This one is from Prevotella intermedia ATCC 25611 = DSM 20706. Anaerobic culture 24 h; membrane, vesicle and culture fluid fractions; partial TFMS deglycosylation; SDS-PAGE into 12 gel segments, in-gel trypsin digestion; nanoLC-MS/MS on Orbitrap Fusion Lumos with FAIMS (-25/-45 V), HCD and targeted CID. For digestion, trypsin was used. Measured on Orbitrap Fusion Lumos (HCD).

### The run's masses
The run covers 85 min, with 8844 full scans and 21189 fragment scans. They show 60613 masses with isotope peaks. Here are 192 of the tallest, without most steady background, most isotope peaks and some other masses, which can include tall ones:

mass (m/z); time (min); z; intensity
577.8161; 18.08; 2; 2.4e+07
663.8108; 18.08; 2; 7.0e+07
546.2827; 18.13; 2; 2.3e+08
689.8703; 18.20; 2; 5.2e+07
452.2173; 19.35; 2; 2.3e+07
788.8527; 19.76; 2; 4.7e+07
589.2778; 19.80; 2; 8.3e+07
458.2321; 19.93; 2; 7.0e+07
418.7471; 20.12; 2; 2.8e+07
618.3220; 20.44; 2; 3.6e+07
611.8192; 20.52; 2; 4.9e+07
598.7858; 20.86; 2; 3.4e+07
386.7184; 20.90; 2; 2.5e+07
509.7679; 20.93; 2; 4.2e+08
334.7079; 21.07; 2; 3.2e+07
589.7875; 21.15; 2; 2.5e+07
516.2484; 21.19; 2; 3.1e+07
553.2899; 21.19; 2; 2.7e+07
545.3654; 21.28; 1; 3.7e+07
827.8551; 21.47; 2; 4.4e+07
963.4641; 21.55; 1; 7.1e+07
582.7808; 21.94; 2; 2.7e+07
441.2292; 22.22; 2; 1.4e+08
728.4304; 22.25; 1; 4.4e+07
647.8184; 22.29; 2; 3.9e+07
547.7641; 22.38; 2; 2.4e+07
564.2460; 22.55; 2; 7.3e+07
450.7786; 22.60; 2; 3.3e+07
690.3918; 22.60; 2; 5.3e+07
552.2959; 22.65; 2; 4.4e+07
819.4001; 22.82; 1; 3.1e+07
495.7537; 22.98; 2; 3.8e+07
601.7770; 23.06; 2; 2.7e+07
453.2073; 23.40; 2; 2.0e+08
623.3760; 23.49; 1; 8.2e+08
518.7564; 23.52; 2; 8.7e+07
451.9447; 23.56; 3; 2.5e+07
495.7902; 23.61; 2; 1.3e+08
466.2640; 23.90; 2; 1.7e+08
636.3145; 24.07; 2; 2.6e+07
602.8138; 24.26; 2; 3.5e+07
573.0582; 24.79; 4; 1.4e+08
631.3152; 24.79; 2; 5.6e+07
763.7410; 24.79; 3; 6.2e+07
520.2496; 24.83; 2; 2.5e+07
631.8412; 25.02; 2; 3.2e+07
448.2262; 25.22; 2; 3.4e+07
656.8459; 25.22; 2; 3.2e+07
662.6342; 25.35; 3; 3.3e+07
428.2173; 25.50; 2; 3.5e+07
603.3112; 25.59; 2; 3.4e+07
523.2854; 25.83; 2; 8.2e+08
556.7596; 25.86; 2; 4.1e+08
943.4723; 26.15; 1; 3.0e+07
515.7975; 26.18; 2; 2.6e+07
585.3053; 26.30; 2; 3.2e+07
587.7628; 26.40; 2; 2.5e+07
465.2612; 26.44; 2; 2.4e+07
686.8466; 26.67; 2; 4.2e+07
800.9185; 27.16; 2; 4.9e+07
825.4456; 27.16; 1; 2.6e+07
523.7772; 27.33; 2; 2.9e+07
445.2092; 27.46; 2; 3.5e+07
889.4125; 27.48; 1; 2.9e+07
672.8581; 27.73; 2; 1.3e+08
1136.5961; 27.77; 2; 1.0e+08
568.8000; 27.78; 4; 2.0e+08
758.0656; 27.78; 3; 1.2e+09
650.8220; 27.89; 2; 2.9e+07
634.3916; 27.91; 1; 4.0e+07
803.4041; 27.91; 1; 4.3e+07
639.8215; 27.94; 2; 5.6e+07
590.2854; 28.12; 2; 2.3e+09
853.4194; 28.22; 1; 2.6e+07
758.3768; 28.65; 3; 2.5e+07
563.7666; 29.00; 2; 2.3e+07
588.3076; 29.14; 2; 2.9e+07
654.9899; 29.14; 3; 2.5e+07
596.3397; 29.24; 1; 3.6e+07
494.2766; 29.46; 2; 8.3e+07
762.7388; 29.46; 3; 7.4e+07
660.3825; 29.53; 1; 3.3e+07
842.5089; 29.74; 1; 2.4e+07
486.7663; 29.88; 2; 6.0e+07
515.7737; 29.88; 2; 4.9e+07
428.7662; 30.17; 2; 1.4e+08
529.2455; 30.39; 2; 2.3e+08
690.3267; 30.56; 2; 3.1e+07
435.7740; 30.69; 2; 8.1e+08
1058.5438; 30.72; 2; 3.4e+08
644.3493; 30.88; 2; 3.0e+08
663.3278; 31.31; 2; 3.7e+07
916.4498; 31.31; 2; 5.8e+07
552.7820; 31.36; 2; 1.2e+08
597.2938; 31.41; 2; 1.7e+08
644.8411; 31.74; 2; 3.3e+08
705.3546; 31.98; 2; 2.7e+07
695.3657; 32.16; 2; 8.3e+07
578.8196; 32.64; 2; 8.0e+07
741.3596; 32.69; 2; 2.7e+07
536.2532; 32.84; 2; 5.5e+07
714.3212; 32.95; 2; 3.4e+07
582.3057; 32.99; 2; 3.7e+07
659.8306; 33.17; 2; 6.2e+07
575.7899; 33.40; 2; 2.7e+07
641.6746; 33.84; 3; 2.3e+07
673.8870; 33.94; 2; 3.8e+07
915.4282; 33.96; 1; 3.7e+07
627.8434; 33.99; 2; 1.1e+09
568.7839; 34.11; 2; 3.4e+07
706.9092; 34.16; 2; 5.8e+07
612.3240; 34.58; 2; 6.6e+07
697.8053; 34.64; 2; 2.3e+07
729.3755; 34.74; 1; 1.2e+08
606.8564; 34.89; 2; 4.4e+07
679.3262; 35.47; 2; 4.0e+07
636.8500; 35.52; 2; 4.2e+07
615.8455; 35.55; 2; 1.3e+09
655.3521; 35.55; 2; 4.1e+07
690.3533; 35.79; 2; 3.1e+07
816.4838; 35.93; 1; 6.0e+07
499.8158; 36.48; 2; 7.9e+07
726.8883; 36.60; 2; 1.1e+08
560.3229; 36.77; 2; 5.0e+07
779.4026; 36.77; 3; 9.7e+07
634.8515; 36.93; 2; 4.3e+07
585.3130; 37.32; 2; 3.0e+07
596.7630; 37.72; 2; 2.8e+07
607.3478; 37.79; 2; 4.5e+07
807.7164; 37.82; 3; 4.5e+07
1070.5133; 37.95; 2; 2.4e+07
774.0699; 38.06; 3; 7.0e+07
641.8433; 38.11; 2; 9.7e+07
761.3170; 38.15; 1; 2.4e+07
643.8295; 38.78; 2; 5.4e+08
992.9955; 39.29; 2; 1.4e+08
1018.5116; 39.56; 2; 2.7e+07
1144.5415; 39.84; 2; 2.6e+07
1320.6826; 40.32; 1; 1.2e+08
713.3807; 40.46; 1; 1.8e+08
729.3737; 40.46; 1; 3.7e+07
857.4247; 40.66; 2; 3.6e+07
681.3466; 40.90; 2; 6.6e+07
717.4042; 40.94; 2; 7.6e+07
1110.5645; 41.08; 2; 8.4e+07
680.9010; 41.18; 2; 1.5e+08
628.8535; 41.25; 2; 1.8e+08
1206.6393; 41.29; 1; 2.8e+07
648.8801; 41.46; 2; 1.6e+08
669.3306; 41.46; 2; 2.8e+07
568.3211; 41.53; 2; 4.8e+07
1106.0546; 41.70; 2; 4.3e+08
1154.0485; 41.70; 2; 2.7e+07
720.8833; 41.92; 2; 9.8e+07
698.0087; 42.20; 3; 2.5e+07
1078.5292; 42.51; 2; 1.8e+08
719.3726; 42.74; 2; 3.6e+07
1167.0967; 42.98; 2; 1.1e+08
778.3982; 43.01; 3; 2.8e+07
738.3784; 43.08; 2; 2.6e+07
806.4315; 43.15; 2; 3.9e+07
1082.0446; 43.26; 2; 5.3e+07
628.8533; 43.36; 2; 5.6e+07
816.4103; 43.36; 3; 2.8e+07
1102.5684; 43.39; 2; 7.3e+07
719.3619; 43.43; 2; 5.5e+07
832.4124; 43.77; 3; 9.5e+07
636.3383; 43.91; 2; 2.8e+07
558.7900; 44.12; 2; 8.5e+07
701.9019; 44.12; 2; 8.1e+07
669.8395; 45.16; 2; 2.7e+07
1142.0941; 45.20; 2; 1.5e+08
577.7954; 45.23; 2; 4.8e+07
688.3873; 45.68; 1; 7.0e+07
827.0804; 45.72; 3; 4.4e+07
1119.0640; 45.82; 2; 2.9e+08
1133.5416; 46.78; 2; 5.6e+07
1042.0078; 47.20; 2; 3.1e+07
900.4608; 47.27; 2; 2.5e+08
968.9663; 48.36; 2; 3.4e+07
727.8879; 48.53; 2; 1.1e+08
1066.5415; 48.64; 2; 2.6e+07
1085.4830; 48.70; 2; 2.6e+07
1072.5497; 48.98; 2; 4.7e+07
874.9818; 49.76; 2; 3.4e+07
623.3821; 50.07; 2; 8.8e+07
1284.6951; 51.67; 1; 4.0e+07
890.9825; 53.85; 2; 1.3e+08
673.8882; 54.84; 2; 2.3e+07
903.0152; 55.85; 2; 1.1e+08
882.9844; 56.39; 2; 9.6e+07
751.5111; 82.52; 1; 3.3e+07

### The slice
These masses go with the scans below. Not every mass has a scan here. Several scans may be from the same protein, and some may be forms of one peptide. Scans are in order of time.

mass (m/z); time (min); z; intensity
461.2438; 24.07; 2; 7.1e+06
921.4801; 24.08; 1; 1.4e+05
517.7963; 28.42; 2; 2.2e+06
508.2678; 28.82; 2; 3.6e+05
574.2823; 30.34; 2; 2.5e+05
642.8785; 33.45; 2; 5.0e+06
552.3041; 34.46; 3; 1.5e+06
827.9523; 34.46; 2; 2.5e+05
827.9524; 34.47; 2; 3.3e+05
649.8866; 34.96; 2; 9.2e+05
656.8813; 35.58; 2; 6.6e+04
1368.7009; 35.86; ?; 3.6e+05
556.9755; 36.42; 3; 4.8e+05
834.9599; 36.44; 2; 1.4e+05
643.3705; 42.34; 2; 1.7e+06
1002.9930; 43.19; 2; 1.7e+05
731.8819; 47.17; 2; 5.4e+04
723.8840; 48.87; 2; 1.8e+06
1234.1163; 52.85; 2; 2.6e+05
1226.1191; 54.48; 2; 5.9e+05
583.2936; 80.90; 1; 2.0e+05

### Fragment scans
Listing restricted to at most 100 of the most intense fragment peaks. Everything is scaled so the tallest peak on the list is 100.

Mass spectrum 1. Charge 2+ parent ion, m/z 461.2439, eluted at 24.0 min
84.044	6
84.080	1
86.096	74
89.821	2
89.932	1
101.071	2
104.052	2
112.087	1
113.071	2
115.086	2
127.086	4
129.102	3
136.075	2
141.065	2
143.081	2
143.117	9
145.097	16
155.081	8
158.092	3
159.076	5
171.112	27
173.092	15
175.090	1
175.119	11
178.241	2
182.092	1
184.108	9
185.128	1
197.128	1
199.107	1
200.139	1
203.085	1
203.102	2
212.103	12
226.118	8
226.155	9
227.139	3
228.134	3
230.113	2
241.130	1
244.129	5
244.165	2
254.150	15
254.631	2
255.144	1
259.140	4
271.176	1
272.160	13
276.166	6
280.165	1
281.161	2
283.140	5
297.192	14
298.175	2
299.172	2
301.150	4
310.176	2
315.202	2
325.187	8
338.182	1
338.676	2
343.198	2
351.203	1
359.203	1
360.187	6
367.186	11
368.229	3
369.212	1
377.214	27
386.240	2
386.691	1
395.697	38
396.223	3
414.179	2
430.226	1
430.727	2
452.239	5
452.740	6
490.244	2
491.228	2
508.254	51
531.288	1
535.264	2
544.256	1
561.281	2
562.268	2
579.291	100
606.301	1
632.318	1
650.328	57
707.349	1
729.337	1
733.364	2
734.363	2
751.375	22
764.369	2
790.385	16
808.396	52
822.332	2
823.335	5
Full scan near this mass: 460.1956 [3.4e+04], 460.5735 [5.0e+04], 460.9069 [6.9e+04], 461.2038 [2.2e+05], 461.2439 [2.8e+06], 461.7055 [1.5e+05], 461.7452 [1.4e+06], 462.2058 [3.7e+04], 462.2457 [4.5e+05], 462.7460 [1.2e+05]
Peak labels:
579.291 y5+
86.096 L/I immonium
650.328 y6+
808.396 y8+
508.254 y4+
395.697 y8-H2O++
171.112 b2+
377.214 y3+
751.375 y7+
790.385 y8-H2O+
145.097 internal TA-CO
254.150 b3-H2O+
173.092 internal TA
272.160 b3+
212.103 internal GTA-H2O
175.119 y1+
367.186 y7-H2O++
143.117 a2+
155.081 internal TA-H2O
226.118 internal TAA-H2O
325.187 b4-H2O+
276.166 y2+
360.187 y3-NH3+
159.076 internal GT
452.239 precursor-H2O++
244.129 internal TAA
259.140 y2-NH3+
301.150 internal GTAA
158.092 y1-NH3+
396.223 b5-H2O+
104.052 M immonium
230.113 internal GTA
315.202 a4+
491.228 y4-NH3+
561.281 y5-H2O+
141.065 internal GT-H2O
143.081 internal AA
490.244 y4-H2O+
115.086 internal AA-CO
254.631 y4++
343.198 b4+
562.268 y5-NH3+
733.364 y7-H2O+
203.102 internal TT
244.165 a3+
112.087 R-NH3 immonium
175.090 internal AM-CO
203.085 internal AM
632.318 y6-H2O+
359.203 y3-H2O+
Best match: LGTAAMTTR (prob. 0.99)
Source protein: Serine hydroxymethyltransferase (glyA, A0A0T7ANI8)

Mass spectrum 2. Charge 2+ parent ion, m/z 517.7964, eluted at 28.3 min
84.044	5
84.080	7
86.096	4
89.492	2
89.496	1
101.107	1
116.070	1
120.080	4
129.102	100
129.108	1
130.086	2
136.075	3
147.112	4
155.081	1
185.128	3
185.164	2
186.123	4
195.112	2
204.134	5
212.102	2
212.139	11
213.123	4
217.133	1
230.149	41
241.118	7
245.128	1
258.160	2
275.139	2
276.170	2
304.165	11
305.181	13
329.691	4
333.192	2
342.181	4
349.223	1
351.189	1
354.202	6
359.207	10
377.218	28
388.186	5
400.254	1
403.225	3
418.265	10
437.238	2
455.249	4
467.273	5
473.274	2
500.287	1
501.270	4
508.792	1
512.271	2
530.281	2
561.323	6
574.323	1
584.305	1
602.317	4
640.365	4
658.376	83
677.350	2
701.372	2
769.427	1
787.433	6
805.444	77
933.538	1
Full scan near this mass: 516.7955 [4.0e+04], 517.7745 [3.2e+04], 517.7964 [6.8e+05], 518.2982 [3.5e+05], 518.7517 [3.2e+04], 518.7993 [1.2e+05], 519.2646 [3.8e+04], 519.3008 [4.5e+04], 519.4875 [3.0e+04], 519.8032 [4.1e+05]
Peak labels:
129.102 y1-H2O+
658.376 y6+
805.444 y7+
230.149 b2+
377.218 b3+
305.181 y3+
212.139 b2-H2O+
359.207 b3-H2O+
418.265 y4+
84.080 K-NH3 immonium
241.118 internal PE(me)
354.202 internal PE(me)L
787.433 y7-H2O+
561.323 y5+
204.134 y2+
467.273 y8++
388.186 internal FPE(me)
501.270 internal FPE(me)L
640.365 y6-H2O+
213.123 b2-NH3+
186.123 y2-H2O+
147.112 y1+
86.096 L/I immonium
455.249 internal PE(me)LT
120.080 F immonium
329.691 y6++
403.225 y7++
130.086 y1-NH3+
512.271 internal PE(me)LTG
276.170 internal KF
400.254 y4-H2O+
245.128 internal FP
349.223 a3+
217.133 internal FP-CO
508.792 precursor-H2O++
933.538 y8+
101.107 K immonium
Best match: TKFPE(me)LTGK (prob. 0.90)
Source protein: Serine hydroxymethyltransferase (glyA, A0A0T7ANI8)

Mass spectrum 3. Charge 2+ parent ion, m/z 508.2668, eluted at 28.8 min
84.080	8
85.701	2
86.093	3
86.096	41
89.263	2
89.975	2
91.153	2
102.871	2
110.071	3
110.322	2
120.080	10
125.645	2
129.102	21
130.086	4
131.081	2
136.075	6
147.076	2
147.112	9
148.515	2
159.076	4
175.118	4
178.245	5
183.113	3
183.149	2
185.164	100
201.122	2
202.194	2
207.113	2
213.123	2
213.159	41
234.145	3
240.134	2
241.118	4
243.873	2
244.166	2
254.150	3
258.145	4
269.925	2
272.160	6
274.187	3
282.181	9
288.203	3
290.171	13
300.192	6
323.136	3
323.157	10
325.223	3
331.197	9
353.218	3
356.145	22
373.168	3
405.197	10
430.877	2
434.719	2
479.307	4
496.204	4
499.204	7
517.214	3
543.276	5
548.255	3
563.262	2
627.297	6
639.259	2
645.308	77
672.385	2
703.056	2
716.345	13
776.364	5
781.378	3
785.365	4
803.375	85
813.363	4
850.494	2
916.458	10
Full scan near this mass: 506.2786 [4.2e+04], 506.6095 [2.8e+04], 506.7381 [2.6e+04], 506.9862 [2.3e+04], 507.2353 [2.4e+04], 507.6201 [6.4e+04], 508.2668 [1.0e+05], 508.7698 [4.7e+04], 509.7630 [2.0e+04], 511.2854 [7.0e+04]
Peak labels:
185.164 a2+
803.375 y7+
645.308 y5+
86.096 L/I immonium
213.159 b2+
356.145 internal PE(me)D
129.102 y1-H2O+
290.171 y2+
716.345 y6+
323.157 y5++
405.197 y3+
916.458 y8+
282.181 b3-H2O+
147.112 y1+
84.080 K-NH3 immonium
499.204 internal PE(me)DE(me)
272.160 y2-H2O+
300.192 b3+
627.297 y5-H2O+
159.076 internal SA
241.118 internal PE(me)
785.365 y7-H2O+
130.086 y1-NH3+
353.218 b4-H2O+
548.255 y4+
183.113 internal LS-H2O
201.122 internal LS
213.123 internal PE(me)-CO
131.081 internal SA-CO
Best match: VLSAPE(me)DE(me)K (prob. 0.90)
Source protein: Serine hydroxymethyltransferase (glyA, A0A0T7ANI8)

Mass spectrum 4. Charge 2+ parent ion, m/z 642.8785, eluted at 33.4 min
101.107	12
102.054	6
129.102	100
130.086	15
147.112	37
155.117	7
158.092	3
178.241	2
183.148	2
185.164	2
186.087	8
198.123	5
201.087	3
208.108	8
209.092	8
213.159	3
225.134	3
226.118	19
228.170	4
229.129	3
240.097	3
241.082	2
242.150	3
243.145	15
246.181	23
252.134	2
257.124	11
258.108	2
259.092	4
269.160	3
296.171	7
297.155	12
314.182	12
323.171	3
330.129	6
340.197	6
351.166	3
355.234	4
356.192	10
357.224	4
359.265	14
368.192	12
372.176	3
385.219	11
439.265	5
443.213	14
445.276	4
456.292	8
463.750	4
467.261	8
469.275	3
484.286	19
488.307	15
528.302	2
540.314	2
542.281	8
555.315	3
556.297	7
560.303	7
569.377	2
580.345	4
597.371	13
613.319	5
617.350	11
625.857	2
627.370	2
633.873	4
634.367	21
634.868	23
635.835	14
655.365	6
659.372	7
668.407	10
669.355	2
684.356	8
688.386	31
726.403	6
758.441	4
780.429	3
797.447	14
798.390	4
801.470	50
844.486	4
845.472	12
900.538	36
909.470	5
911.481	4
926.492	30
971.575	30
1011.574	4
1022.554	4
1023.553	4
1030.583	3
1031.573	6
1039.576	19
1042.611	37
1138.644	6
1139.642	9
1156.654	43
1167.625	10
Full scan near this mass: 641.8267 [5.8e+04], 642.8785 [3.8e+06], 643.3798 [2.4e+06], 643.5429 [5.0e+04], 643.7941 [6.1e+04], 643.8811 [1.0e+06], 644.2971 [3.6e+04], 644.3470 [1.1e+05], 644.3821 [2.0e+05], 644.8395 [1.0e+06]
Peak labels:
129.102 y1-H2O+
801.470 y7+
1156.654 y11+
1042.611 y10+
147.112 y1+
900.538 y8+
688.386 y6+
971.575 y9+
926.492 b9+
246.181 y2+
634.868 precursor-NH3++ isotope
634.367 precursor-NH3++
1039.576 b10+
226.118 b2-NH3+
484.286 b5+
488.307 y4+
243.145 b2+
130.086 y1-NH3+
359.265 y3+
797.447 b8+
443.213 internal LAEE
597.371 b6+
368.192 b4-NH3+
297.155 b3-NH3+
101.107 a1+
314.182 b3+
257.124 internal NAA
617.350 y5+
385.219 b4+
668.407 b7+
356.192 internal NAAV
1139.642 b11+ isotope
467.261 b5-NH3+
456.292 a5+
186.087 internal NA
296.171 b3-H2O+
1138.644 b11+
102.054 E immonium
330.129 internal AEE
909.470 b9-NH3+
1023.553 b10-NH3+ isotope
1022.554 b10-NH3+
228.170 y2-H2O+
259.092 internal EE
357.224 a4+
633.873 precursor-H2O++
463.750 b9++
580.345 b6-NH3+
355.234 internal AAVL
201.087 internal AE
372.176 internal EEL
225.134 b2-H2O+
158.092 internal NA-CO
780.429 b8-NH3+
213.159 internal VL
242.150 internal AAV
569.377 a6+
241.082 internal EE-H2O
185.164 internal VL-CO
Best match: KNAAVLAEELVK (prob. 0.99)
Source protein: Serine hydroxymethyltransferase (glyA, A0A0T7ANI8)

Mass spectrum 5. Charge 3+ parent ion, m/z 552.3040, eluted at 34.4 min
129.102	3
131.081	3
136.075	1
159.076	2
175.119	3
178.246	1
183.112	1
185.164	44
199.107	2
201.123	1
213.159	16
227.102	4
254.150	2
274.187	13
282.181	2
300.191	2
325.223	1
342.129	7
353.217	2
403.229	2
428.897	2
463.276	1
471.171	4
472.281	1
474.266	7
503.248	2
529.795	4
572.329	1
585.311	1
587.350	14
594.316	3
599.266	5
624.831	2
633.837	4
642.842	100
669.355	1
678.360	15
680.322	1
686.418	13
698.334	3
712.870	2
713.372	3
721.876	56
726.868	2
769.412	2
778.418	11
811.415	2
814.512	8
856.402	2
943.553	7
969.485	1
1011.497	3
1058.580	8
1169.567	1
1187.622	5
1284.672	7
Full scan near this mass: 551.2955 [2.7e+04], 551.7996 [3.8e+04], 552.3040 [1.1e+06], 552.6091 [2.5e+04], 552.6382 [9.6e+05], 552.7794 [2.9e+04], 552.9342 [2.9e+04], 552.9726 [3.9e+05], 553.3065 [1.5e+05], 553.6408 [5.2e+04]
Against scan 3, the neutral mass is about 639.37 Da heavier. Shared peaks include scan 3's b2+ and b3+. Moved by the same mass, divided by the ion's charge: scan 3's y4+ to 1187.622 (y10+ here), y5+ to 1284.672 (y11+ here), y5++ to 642.842 (y11++ here).
Peak labels:
642.842 y11++
721.876 y13++
185.164 a2+
213.159 b2+
678.360 y12++
587.350 y5+
274.187 y2+
686.418 y6+
778.418 y14++
814.512 y7+
1058.580 y9+
943.553 y8+
474.266 y4+
342.129 internal PED
1284.672 y11+
1187.622 y10+
599.266 internal PEDEK
471.171 internal PEDE
227.102 internal PE
529.795 y9++
633.837 y11-H2O++
175.119 y1+
698.334 internal PEDEKV
131.081 internal SA-CO
594.316 y10++
713.372 y13-H2O++ isotope
282.181 b3-H2O+
769.412 y14-H2O++
403.229 y3+
199.107 internal PE-CO
300.191 b3+
712.870 y13-H2O++
353.217 b4-H2O+
159.076 internal SA
969.485 b9+
585.311 y10-H2O++
463.276 y8-H2O++
669.355 y12-H2O++
183.112 internal LS-H2O
201.123 internal LS
472.281 y8++
Best match: VLSAPEDEKVIAEVR (prob. 0.99)
Source protein: Serine hydroxymethyltransferase (glyA, A0A0T7ANI8)

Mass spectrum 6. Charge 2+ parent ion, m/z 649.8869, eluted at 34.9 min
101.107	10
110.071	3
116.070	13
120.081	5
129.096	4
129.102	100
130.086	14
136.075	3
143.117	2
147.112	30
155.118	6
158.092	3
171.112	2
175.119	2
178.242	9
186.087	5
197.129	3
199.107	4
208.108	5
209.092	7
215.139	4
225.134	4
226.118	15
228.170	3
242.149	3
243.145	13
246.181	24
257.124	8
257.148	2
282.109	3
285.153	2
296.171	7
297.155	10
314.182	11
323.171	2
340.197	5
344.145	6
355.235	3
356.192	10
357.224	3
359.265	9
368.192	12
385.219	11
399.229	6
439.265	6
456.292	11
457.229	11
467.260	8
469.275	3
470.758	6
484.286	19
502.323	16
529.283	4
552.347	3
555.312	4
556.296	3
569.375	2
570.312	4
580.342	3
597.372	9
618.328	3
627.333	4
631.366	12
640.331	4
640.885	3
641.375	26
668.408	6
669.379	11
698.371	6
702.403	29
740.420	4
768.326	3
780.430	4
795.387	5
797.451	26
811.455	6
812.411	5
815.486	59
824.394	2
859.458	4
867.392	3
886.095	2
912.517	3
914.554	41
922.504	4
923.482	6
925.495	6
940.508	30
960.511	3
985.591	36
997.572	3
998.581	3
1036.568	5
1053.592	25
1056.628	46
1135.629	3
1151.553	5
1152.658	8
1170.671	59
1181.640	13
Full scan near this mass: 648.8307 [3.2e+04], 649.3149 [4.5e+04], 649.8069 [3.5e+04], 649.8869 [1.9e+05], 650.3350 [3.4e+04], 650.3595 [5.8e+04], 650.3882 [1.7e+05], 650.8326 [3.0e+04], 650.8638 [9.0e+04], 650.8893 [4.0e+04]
Relative to scan 4, this peptide measures about 14.02 Da heavier. The peaks in common include that scan's b4+, b5+, b6+, b7+, b8+, y1+, y2+ and y3+. Shifted by that mass, divided by the ion's charge: scan 4's b9+ to 940.508, b9++ to 470.758, b10+ to 1053.592, b11+ to 1152.658, y4+ to 502.323.
Peak labels:
129.102 y1-H2O+
1170.671 y11+
815.486 y7+
1056.628 y10+
914.554 y8+
985.591 y9+
940.508 b9+
147.112 y1+
702.403 y6+
641.375 precursor-NH3++
797.451 b8+
1053.592 b10+
246.181 y2+
484.286 b5+
502.323 y4+
226.118 b2-NH3+
130.086 y1-NH3+
243.145 b2+
631.366 y5+
368.192 b4-NH3+
456.292 a5+
385.219 b4+
457.229 internal LAEE(me)
314.182 b3+
101.107 a1+
356.192 internal NAAV
297.155 b3-NH3+
597.372 b6+
359.265 y3+
257.124 internal NAA
467.260 b5-NH3+
1152.658 b11+
296.171 b3-H2O+
923.482 b9-NH3+
470.758 b9++
399.229 b8++
668.408 b7+
344.145 internal AEE(me)
1036.568 b10-NH3+
186.087 internal NA
225.134 b2-H2O+
780.430 b8-NH3+
922.504 b9-H2O+
355.235 internal AAVL
242.149 internal AAV
1135.629 b11-NH3+
158.092 internal NA-CO
640.885 precursor-H2O++
357.224 a4+
228.170 y2-H2O+
580.342 b6-NH3+
912.517 a9+
171.112 internal AV
569.375 a6+
257.148 internal E(me)L
143.117 internal AV-CO
Best match: KNAAVLAEE(me)LVK (prob. 0.90)
Source protein: Serine hydroxymethyltransferase (glyA, A0A0T7ANI8)

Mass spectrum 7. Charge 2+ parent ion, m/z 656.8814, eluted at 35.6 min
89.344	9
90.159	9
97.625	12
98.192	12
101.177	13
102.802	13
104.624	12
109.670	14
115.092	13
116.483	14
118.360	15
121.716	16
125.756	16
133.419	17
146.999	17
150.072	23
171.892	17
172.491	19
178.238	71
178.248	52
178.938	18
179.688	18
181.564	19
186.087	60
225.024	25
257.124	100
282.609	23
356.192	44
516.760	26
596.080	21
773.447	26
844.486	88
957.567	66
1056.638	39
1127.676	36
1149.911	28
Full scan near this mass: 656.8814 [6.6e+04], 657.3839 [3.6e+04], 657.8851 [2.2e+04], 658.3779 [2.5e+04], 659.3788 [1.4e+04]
Peak labels:
257.124 b3+
844.486 y7+
957.567 y8+
186.087 b2+
356.192 b4+
1056.638 y9+
1127.676 y10+
773.447 y6+
Best match: NAAVLAEELVKR (prob. 0.90)
Source protein: Serine hydroxymethyltransferase (glyA, A0A0T7ANI8)

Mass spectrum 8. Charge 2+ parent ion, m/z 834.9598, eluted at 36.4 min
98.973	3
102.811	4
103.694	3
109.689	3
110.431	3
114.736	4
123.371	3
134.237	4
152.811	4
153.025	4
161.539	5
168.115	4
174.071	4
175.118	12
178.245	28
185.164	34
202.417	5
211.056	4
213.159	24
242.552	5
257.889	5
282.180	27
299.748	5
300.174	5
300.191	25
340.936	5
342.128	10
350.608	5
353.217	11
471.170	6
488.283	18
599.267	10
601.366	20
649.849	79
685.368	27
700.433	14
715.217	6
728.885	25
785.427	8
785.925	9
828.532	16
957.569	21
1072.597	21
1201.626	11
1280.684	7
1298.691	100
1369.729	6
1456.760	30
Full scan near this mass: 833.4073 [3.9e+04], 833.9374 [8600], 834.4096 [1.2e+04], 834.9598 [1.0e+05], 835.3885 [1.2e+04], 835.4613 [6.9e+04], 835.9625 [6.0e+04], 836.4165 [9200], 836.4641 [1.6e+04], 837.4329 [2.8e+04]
Relative to scan 5, this peptide measures about 14.01 Da heavier. Shared peaks include that scan's b2+, b3+ and y1+. Moved by the same mass: that scan's y4+ to 488.283, y5+ to 601.366, y6+ to 700.433, y7+ to 828.532, y8+ to 957.569.
Peak labels:
1298.691 y11+
649.849 y11++
185.164 a2+
1456.760 y13+
685.368 y12++
282.180 b3-H2O+
300.191 b3+
728.885 y13++
213.159 b2+
1072.597 y9+
957.569 y8+
601.366 y5+
488.283 y4+
828.532 y7+
700.433 y6+
175.118 y1+
353.217 b4-H2O+
599.267 internal PEDEK
342.128 internal PED
785.925 y14++ isotope
785.427 y14++
1280.684 y11-H2O+
1369.729 y12+
471.170 internal PEDE
Best match: VLSAPEDEKVIAE(me)VR (prob. 0.85) or something unlisted (prob. 0.15)
Source protein: Serine hydroxymethyltransferase (glyA, A0A0T7ANI8)

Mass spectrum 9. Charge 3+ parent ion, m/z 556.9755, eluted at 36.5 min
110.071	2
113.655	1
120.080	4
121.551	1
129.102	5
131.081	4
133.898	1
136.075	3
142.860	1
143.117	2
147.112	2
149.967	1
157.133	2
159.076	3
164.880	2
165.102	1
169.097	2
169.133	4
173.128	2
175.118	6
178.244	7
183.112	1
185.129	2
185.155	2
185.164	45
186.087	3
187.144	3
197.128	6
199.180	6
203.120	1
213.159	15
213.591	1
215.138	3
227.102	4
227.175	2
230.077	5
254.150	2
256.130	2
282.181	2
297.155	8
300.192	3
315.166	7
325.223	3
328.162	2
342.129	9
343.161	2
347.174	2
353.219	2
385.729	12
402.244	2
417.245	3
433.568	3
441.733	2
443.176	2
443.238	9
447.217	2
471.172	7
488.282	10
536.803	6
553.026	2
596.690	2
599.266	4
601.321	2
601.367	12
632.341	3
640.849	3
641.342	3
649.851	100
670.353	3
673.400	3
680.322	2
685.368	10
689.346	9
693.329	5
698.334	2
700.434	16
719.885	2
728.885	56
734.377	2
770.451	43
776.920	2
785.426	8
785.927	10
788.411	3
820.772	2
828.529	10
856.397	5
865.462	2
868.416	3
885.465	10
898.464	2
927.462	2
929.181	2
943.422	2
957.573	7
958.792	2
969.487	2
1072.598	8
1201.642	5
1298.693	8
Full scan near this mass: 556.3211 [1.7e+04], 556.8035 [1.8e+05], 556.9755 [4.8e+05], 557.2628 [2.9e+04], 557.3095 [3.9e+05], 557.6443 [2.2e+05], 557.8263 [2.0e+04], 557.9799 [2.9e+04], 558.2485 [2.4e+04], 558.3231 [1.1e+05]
Same neutral mass as scan 8, at another charge and at about the same time. Recurring here: that scan's y7+, y8+, y9+, y11+, y11++, y12++, y13++ and y14++.
Peak labels:
649.851 y11++
728.885 y13++
185.164 a2+
700.434 y6+
213.159 b2+
601.367 y5+
785.927 y14++ isotope
488.282 y4+
685.368 y12++
828.529 y7+
342.129 internal PED
785.426 y14++
1298.693 y11+
1072.598 y9+
957.573 y8+
471.172 internal PEDE
175.118 y1+
536.803 y9++
1201.642 y10+
227.102 internal PE
599.266 internal PEDEK
131.081 internal SA-CO
300.192 b3+
417.245 y3+
640.849 y11-H2O++
159.076 internal SA
641.342 y11-NH3++
353.219 b4-H2O+
698.334 internal PEDEKV
719.885 y13-H2O++
256.130 internal SAP
185.129 internal IA
969.487 b9+
157.133 internal IA-CO
601.321 y10++
776.920 y14-NH3++
282.181 b3-H2O+
169.097 internal AP
Best match: VLSAPEDEKVIAE(me)VR (prob. 0.90)
Source protein: Serine hydroxymethyltransferase (glyA, A0A0T7ANI8)

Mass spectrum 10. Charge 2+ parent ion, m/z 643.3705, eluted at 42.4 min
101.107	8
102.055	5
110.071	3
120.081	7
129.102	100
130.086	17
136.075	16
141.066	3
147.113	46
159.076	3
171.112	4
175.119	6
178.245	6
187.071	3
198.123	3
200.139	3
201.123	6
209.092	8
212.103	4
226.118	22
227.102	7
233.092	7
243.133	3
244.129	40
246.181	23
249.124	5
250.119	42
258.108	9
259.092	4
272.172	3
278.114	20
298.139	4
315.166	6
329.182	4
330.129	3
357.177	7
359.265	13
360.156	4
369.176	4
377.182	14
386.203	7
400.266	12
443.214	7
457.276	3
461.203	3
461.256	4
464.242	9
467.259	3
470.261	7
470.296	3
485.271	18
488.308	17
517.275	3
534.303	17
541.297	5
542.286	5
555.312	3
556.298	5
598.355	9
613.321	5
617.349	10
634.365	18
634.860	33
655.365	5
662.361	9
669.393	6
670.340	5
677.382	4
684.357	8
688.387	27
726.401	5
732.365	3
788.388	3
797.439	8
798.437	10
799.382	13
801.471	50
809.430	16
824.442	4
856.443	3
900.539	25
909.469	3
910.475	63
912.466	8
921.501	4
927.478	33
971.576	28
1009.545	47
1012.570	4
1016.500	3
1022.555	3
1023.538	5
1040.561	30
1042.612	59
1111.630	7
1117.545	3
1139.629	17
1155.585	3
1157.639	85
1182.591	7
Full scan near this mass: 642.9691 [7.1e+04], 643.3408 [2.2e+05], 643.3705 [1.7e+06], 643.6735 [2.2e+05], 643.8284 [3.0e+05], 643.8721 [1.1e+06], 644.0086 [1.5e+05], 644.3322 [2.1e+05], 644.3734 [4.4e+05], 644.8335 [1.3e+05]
Against scan 4, the neutral mass is about 0.98 Da heavier. The peaks in common include scan 4's y3+, y4+, y5+, y6+, y7+, y8+, y9+ and y10+. Moved by the same mass: that scan's b2+ to 244.129, b3+ to 315.166, b4+ to 386.203, b5+ to 485.271, b6+ to 598.355.
Peak labels:
129.102 y1-H2O+
1157.639 y11+
1042.612 y10+
801.471 y7+
147.113 y1+
244.129 b2+
927.478 b9+
634.860 precursor-NH3++
1040.561 b10+
971.576 y9+
688.387 y6+
900.539 y8+
246.181 y2+
226.118 b2-H2O+
634.365 precursor-H2O++
485.271 b5+
130.086 y1-NH3+
1139.629 b11+
488.308 y4+
359.265 y3+
798.437 b8+
617.349 y5+
464.242 b9++
598.355 b6+
258.108 internal N(deam)AA
101.107 a1+
443.214 internal LAEE
1111.630 a11+
386.203 b4+
227.102 b2-NH3+
357.177 internal N(deam)AAV
315.166 b3+
669.393 b7+
102.055 E immonium
1023.538 b10-NH3+
1012.570 a10+
259.092 internal EE
298.139 b3-NH3+
369.176 b4-NH3+
171.112 internal AV
467.259 b5-H2O+
187.071 internal N(deam)A
470.296 y4-H2O+
457.276 a5+
330.129 internal AEE
909.469 b9-H2O+
159.076 internal N(deam)A-CO
243.133 internal EL
1022.555 b10-H2O+
Best match: KN(deam)AAVLAEELVK (prob. 0.99)
Source protein: Serine hydroxymethyltransferase (glyA, A0A0T7ANI8)

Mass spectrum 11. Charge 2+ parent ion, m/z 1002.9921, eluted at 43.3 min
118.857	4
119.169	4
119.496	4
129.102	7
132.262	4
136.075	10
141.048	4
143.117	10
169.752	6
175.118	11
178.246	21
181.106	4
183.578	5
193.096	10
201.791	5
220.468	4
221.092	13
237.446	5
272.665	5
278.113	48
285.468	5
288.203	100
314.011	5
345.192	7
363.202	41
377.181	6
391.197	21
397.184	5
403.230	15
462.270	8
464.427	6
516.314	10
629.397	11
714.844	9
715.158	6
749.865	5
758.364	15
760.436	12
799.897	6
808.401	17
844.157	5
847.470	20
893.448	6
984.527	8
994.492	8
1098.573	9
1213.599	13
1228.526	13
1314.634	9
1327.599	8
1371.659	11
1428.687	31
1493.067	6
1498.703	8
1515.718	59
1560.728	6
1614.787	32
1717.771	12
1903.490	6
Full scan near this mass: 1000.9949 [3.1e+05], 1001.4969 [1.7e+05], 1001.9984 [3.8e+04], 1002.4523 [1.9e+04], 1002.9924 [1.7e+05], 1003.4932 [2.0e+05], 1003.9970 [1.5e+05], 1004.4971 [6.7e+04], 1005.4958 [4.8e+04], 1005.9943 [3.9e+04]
Peak labels:
288.203 y2+
1515.718 y14+
278.113 b3+
363.202 a4+
1614.787 y15+
1428.687 y13+
391.197 b4+
847.470 y7+
758.364 y14++
403.230 y3+
1228.526 b13-NH3+
221.092 b2+
1213.599 y10+
1717.771 b17+
760.436 y6+
629.397 y5+
175.118 y1+
1371.659 y12+
516.314 y4+
136.075 Y immonium
193.096 a2+
714.844 y13++
1098.573 y9+
1314.634 y11+
984.527 y8+
1498.703 y14-NH3+
Best match: GYGIVSGGTDNHSMLLDLR (prob. 0.99)
Source protein: Serine hydroxymethyltransferase (glyA, A0A0T7ANI8)

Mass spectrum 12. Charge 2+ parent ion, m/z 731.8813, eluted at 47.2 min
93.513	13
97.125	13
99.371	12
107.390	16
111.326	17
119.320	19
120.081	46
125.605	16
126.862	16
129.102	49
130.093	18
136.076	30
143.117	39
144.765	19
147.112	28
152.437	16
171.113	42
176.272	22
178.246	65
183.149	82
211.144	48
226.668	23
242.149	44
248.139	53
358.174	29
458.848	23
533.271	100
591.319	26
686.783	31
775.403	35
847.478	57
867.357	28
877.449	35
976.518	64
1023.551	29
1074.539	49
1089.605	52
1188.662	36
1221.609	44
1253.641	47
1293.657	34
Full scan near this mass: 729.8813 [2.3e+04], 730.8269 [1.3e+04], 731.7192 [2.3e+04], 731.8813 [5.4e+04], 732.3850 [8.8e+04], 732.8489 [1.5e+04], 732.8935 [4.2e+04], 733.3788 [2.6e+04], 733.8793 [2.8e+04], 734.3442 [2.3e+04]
Peak labels:
533.271 y4+
1074.539 y9+
129.102 y1-H2O+
120.081 F immonium
1221.609 y10+
242.149 b3+
171.113 b2+
143.117 a2+
775.403 y6+
147.112 y1+
Best match: AVAFGEILEPSW(ox)K (prob. 0.65) or AVAFGEILEP(ox)SWK (prob. 0.05) or something unlisted (prob. 0.30)
These differ only in where the modification sits.
Source protein: Serine hydroxymethyltransferase (glyA, A0A0T7ANI8), if the peptide is right

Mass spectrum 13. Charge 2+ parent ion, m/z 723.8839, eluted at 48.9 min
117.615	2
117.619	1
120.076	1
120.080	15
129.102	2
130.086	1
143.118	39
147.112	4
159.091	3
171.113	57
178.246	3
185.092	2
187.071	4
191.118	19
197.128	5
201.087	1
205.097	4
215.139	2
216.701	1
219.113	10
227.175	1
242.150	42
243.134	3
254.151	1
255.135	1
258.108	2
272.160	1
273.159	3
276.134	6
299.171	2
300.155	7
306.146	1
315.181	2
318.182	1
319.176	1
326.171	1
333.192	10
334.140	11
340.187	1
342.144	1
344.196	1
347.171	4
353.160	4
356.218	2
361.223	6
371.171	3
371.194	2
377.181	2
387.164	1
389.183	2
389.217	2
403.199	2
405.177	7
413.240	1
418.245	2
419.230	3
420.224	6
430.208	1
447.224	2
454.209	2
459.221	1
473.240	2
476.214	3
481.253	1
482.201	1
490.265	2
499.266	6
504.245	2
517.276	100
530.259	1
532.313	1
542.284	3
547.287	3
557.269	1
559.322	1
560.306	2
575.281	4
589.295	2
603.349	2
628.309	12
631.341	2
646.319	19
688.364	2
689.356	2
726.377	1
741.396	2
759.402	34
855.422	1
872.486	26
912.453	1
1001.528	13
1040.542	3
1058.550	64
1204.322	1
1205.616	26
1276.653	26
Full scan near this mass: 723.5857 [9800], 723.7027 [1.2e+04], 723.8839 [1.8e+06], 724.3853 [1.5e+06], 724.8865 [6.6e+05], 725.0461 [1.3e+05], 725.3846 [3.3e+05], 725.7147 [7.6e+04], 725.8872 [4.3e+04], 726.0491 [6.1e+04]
Peak labels:
517.276 y4+
1058.550 y9+
171.113 b2+
242.150 b3+
143.118 a2+
759.402 y6+
1205.616 y10+
872.486 y7+
1276.653 y11+
191.118 internal AF-CO
646.319 y5+
120.080 F immonium
1001.528 y8+
628.309 y5-H2O+
334.140 internal FGE
333.192 y2+
219.113 internal AF
405.177 internal AFGE
300.155 internal GEI
361.223 a4+
276.134 internal AFG
420.224 y3+
499.266 y4-H2O+
353.160 internal PSW-H2O
575.281 b6+
205.097 internal FG
147.112 y1+
187.071 internal GE
547.287 a6+
371.171 internal PSW
159.091 W immonium
243.134 internal EI
1040.542 y9-H2O+
447.224 internal FGEI
688.364 b7+
185.092 internal PS
129.102 y1-H2O+
356.218 internal EIL
215.139 internal EI-CO
315.181 y2-H2O+
403.199 y3-NH3+
741.396 y6-H2O+
389.217 b4+
227.175 internal IL
130.086 y1-NH3+
340.187 internal LEP
413.240 internal GEIL
557.269 b6-H2O+
318.182 internal VAF
Best match: AVAFGEILEPSWK (prob. 0.99)
Source protein: Serine hydroxymethyltransferase (glyA, A0A0T7ANI8)

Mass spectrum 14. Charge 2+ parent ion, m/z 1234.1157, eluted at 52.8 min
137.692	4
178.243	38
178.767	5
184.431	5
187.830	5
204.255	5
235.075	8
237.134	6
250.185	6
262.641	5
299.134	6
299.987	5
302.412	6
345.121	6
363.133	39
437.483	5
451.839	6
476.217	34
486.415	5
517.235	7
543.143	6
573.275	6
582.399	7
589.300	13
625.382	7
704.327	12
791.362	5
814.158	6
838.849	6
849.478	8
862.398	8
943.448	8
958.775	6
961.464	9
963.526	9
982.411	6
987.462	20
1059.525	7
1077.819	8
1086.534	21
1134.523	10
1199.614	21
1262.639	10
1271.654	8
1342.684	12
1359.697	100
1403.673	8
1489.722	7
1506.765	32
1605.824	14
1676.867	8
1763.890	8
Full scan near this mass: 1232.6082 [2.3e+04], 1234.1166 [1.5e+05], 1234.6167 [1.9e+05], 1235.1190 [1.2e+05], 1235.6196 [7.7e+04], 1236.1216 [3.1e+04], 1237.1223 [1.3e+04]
Peak labels:
1359.697 y14+
363.133 b3+
476.217 b4+
1506.765 y15+
1605.824 y16+
589.300 b5+
1342.684 y14-NH3+
704.327 b6+
1262.639 y13+
963.526 y10+
961.464 b9+
1676.867 y17+
235.075 b2+
849.478 y8+
943.448 b9-H2O+
1763.890 y18+
862.398 b8+
1489.722 y15-NH3+
345.121 b3-H2O+
237.134 internal HV
299.134 b3-CH4SO+
791.362 b7+
Best match: M(ox)SQLLDSAVFPGNQGGPLEHVIAA (prob. 0.99)
Source protein: Serine hydroxymethyltransferase (glyA, A0A0T7ANI8)

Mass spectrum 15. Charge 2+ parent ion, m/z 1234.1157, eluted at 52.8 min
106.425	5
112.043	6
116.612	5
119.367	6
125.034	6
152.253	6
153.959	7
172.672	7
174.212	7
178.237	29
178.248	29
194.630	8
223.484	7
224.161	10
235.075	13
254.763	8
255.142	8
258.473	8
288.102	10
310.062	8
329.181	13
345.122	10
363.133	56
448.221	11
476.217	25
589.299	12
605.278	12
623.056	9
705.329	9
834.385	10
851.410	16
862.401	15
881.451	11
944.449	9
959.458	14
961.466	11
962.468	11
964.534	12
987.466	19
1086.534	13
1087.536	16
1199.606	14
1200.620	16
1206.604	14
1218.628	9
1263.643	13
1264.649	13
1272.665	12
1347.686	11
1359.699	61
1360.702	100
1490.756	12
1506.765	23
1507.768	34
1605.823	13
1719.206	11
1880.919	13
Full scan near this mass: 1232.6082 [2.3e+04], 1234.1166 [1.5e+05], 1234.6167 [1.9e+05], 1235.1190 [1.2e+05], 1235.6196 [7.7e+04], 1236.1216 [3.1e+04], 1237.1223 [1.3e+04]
Same precursor as scan 14 and at about the same time. Recurring here: that scan's b3+, b4+, b5+, b8+, b9+, y14+, y15+ and y16+.
Peak labels:
1360.702 y14+ isotope
1359.699 y14+
363.133 b3+
1507.768 y15+ isotope
476.217 b4+
1506.765 y15+
862.401 b8+
1605.823 y16+
329.181 internal SQL
235.075 b2+
589.299 b5+
448.221 a4+
962.468 b9+ isotope
961.466 b9+
345.122 b3-H2O+
944.449 b9-NH3+
Best match: M(ox)SQLLDSAVFPGNQGGPLEHVIAA (prob. 0.90)
Source protein: Serine hydroxymethyltransferase (glyA, A0A0T7ANI8)

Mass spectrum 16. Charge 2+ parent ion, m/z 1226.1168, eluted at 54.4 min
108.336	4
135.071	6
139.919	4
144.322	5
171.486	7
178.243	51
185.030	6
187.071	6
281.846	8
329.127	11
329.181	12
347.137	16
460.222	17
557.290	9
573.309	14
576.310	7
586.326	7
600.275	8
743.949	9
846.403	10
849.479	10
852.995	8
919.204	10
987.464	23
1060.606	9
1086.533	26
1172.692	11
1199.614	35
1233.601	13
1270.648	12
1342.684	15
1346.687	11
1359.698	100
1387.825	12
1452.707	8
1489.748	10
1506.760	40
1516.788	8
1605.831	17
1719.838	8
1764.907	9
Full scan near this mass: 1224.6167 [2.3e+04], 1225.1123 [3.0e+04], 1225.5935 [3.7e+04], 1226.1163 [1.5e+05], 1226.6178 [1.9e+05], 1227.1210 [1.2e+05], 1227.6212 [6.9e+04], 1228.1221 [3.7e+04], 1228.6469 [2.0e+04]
Relative to scan 14, this peptide measures about 16.00 Da lighter. The peaks in common include scan 14's y8+, y14+, y15+ and y16+. Moved by the same mass: that scan's b3+ to 347.137, b4+ to 460.222, b5+ to 573.309, b8+ to 846.403.
Peak labels:
1359.698 y14+
1506.760 y15+
460.222 b4+
1605.831 y16+
347.137 b3+
1342.684 y14-NH3+
573.309 b5+
329.181 internal SQL
329.127 b3-H2O+
849.479 y8+
1489.748 y15-NH3+
846.403 b8+
576.310 internal PLEHV
Best match: MSQLLDSAVFPGNQGGPLEHVIAA (prob. 0.90)
Source protein: Serine hydroxymethyltransferase (glyA, A0A0T7ANI8)

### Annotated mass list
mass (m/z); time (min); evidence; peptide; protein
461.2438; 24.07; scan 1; LGTAAMTTR; glyA
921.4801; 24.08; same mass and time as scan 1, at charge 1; LGTAAMTTR; glyA
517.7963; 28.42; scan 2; TKFPE(me)LTGK; glyA
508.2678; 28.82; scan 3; VLSAPE(me)DE(me)K; glyA
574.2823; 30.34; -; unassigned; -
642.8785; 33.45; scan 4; KNAAVLAEELVK; glyA
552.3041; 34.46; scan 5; VLSAPEDEKVIAEVR; glyA
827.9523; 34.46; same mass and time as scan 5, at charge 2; VLSAPEDEKVIAEVR; glyA
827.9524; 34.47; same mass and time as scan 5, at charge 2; VLSAPEDEKVIAEVR; glyA
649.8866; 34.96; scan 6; KNAAVLAEE(me)LVK; glyA
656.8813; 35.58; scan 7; NAAVLAEELVKR; glyA
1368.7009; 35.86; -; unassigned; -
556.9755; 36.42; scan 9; VLSAPEDEKVIAE(me)VR; glyA
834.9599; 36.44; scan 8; VLSAPEDEKVIAE(me)VR; glyA
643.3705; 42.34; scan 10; KN(deam)AAVLAEELVK; glyA
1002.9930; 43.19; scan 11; GYGIVSGGTDNHSMLLDLR; glyA
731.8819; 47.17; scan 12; AVAFGEILEPSW(ox)K (uncertain); glyA, if the peptide is right
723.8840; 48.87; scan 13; AVAFGEILEPSWK; glyA
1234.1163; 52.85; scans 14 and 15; M(ox)SQLLDSAVFPGNQGGPLEHVIAA; glyA
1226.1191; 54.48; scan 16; MSQLLDSAVFPGNQGGPLEHVIAA; glyA
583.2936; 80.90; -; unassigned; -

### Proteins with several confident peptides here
- Scans 1, 2, 3, 4, 5, 6, 7, 8, 9, 10, 11, 13, 14, 15 and 16: 9 peptides of Serine hydroxymethyltransferase (glyA, A0A0T7ANI8). These scans cover residues 254-277, 279-291, 299-339, 372-380 and 397-411 of its 426 residues. Scan 12 may belong here too.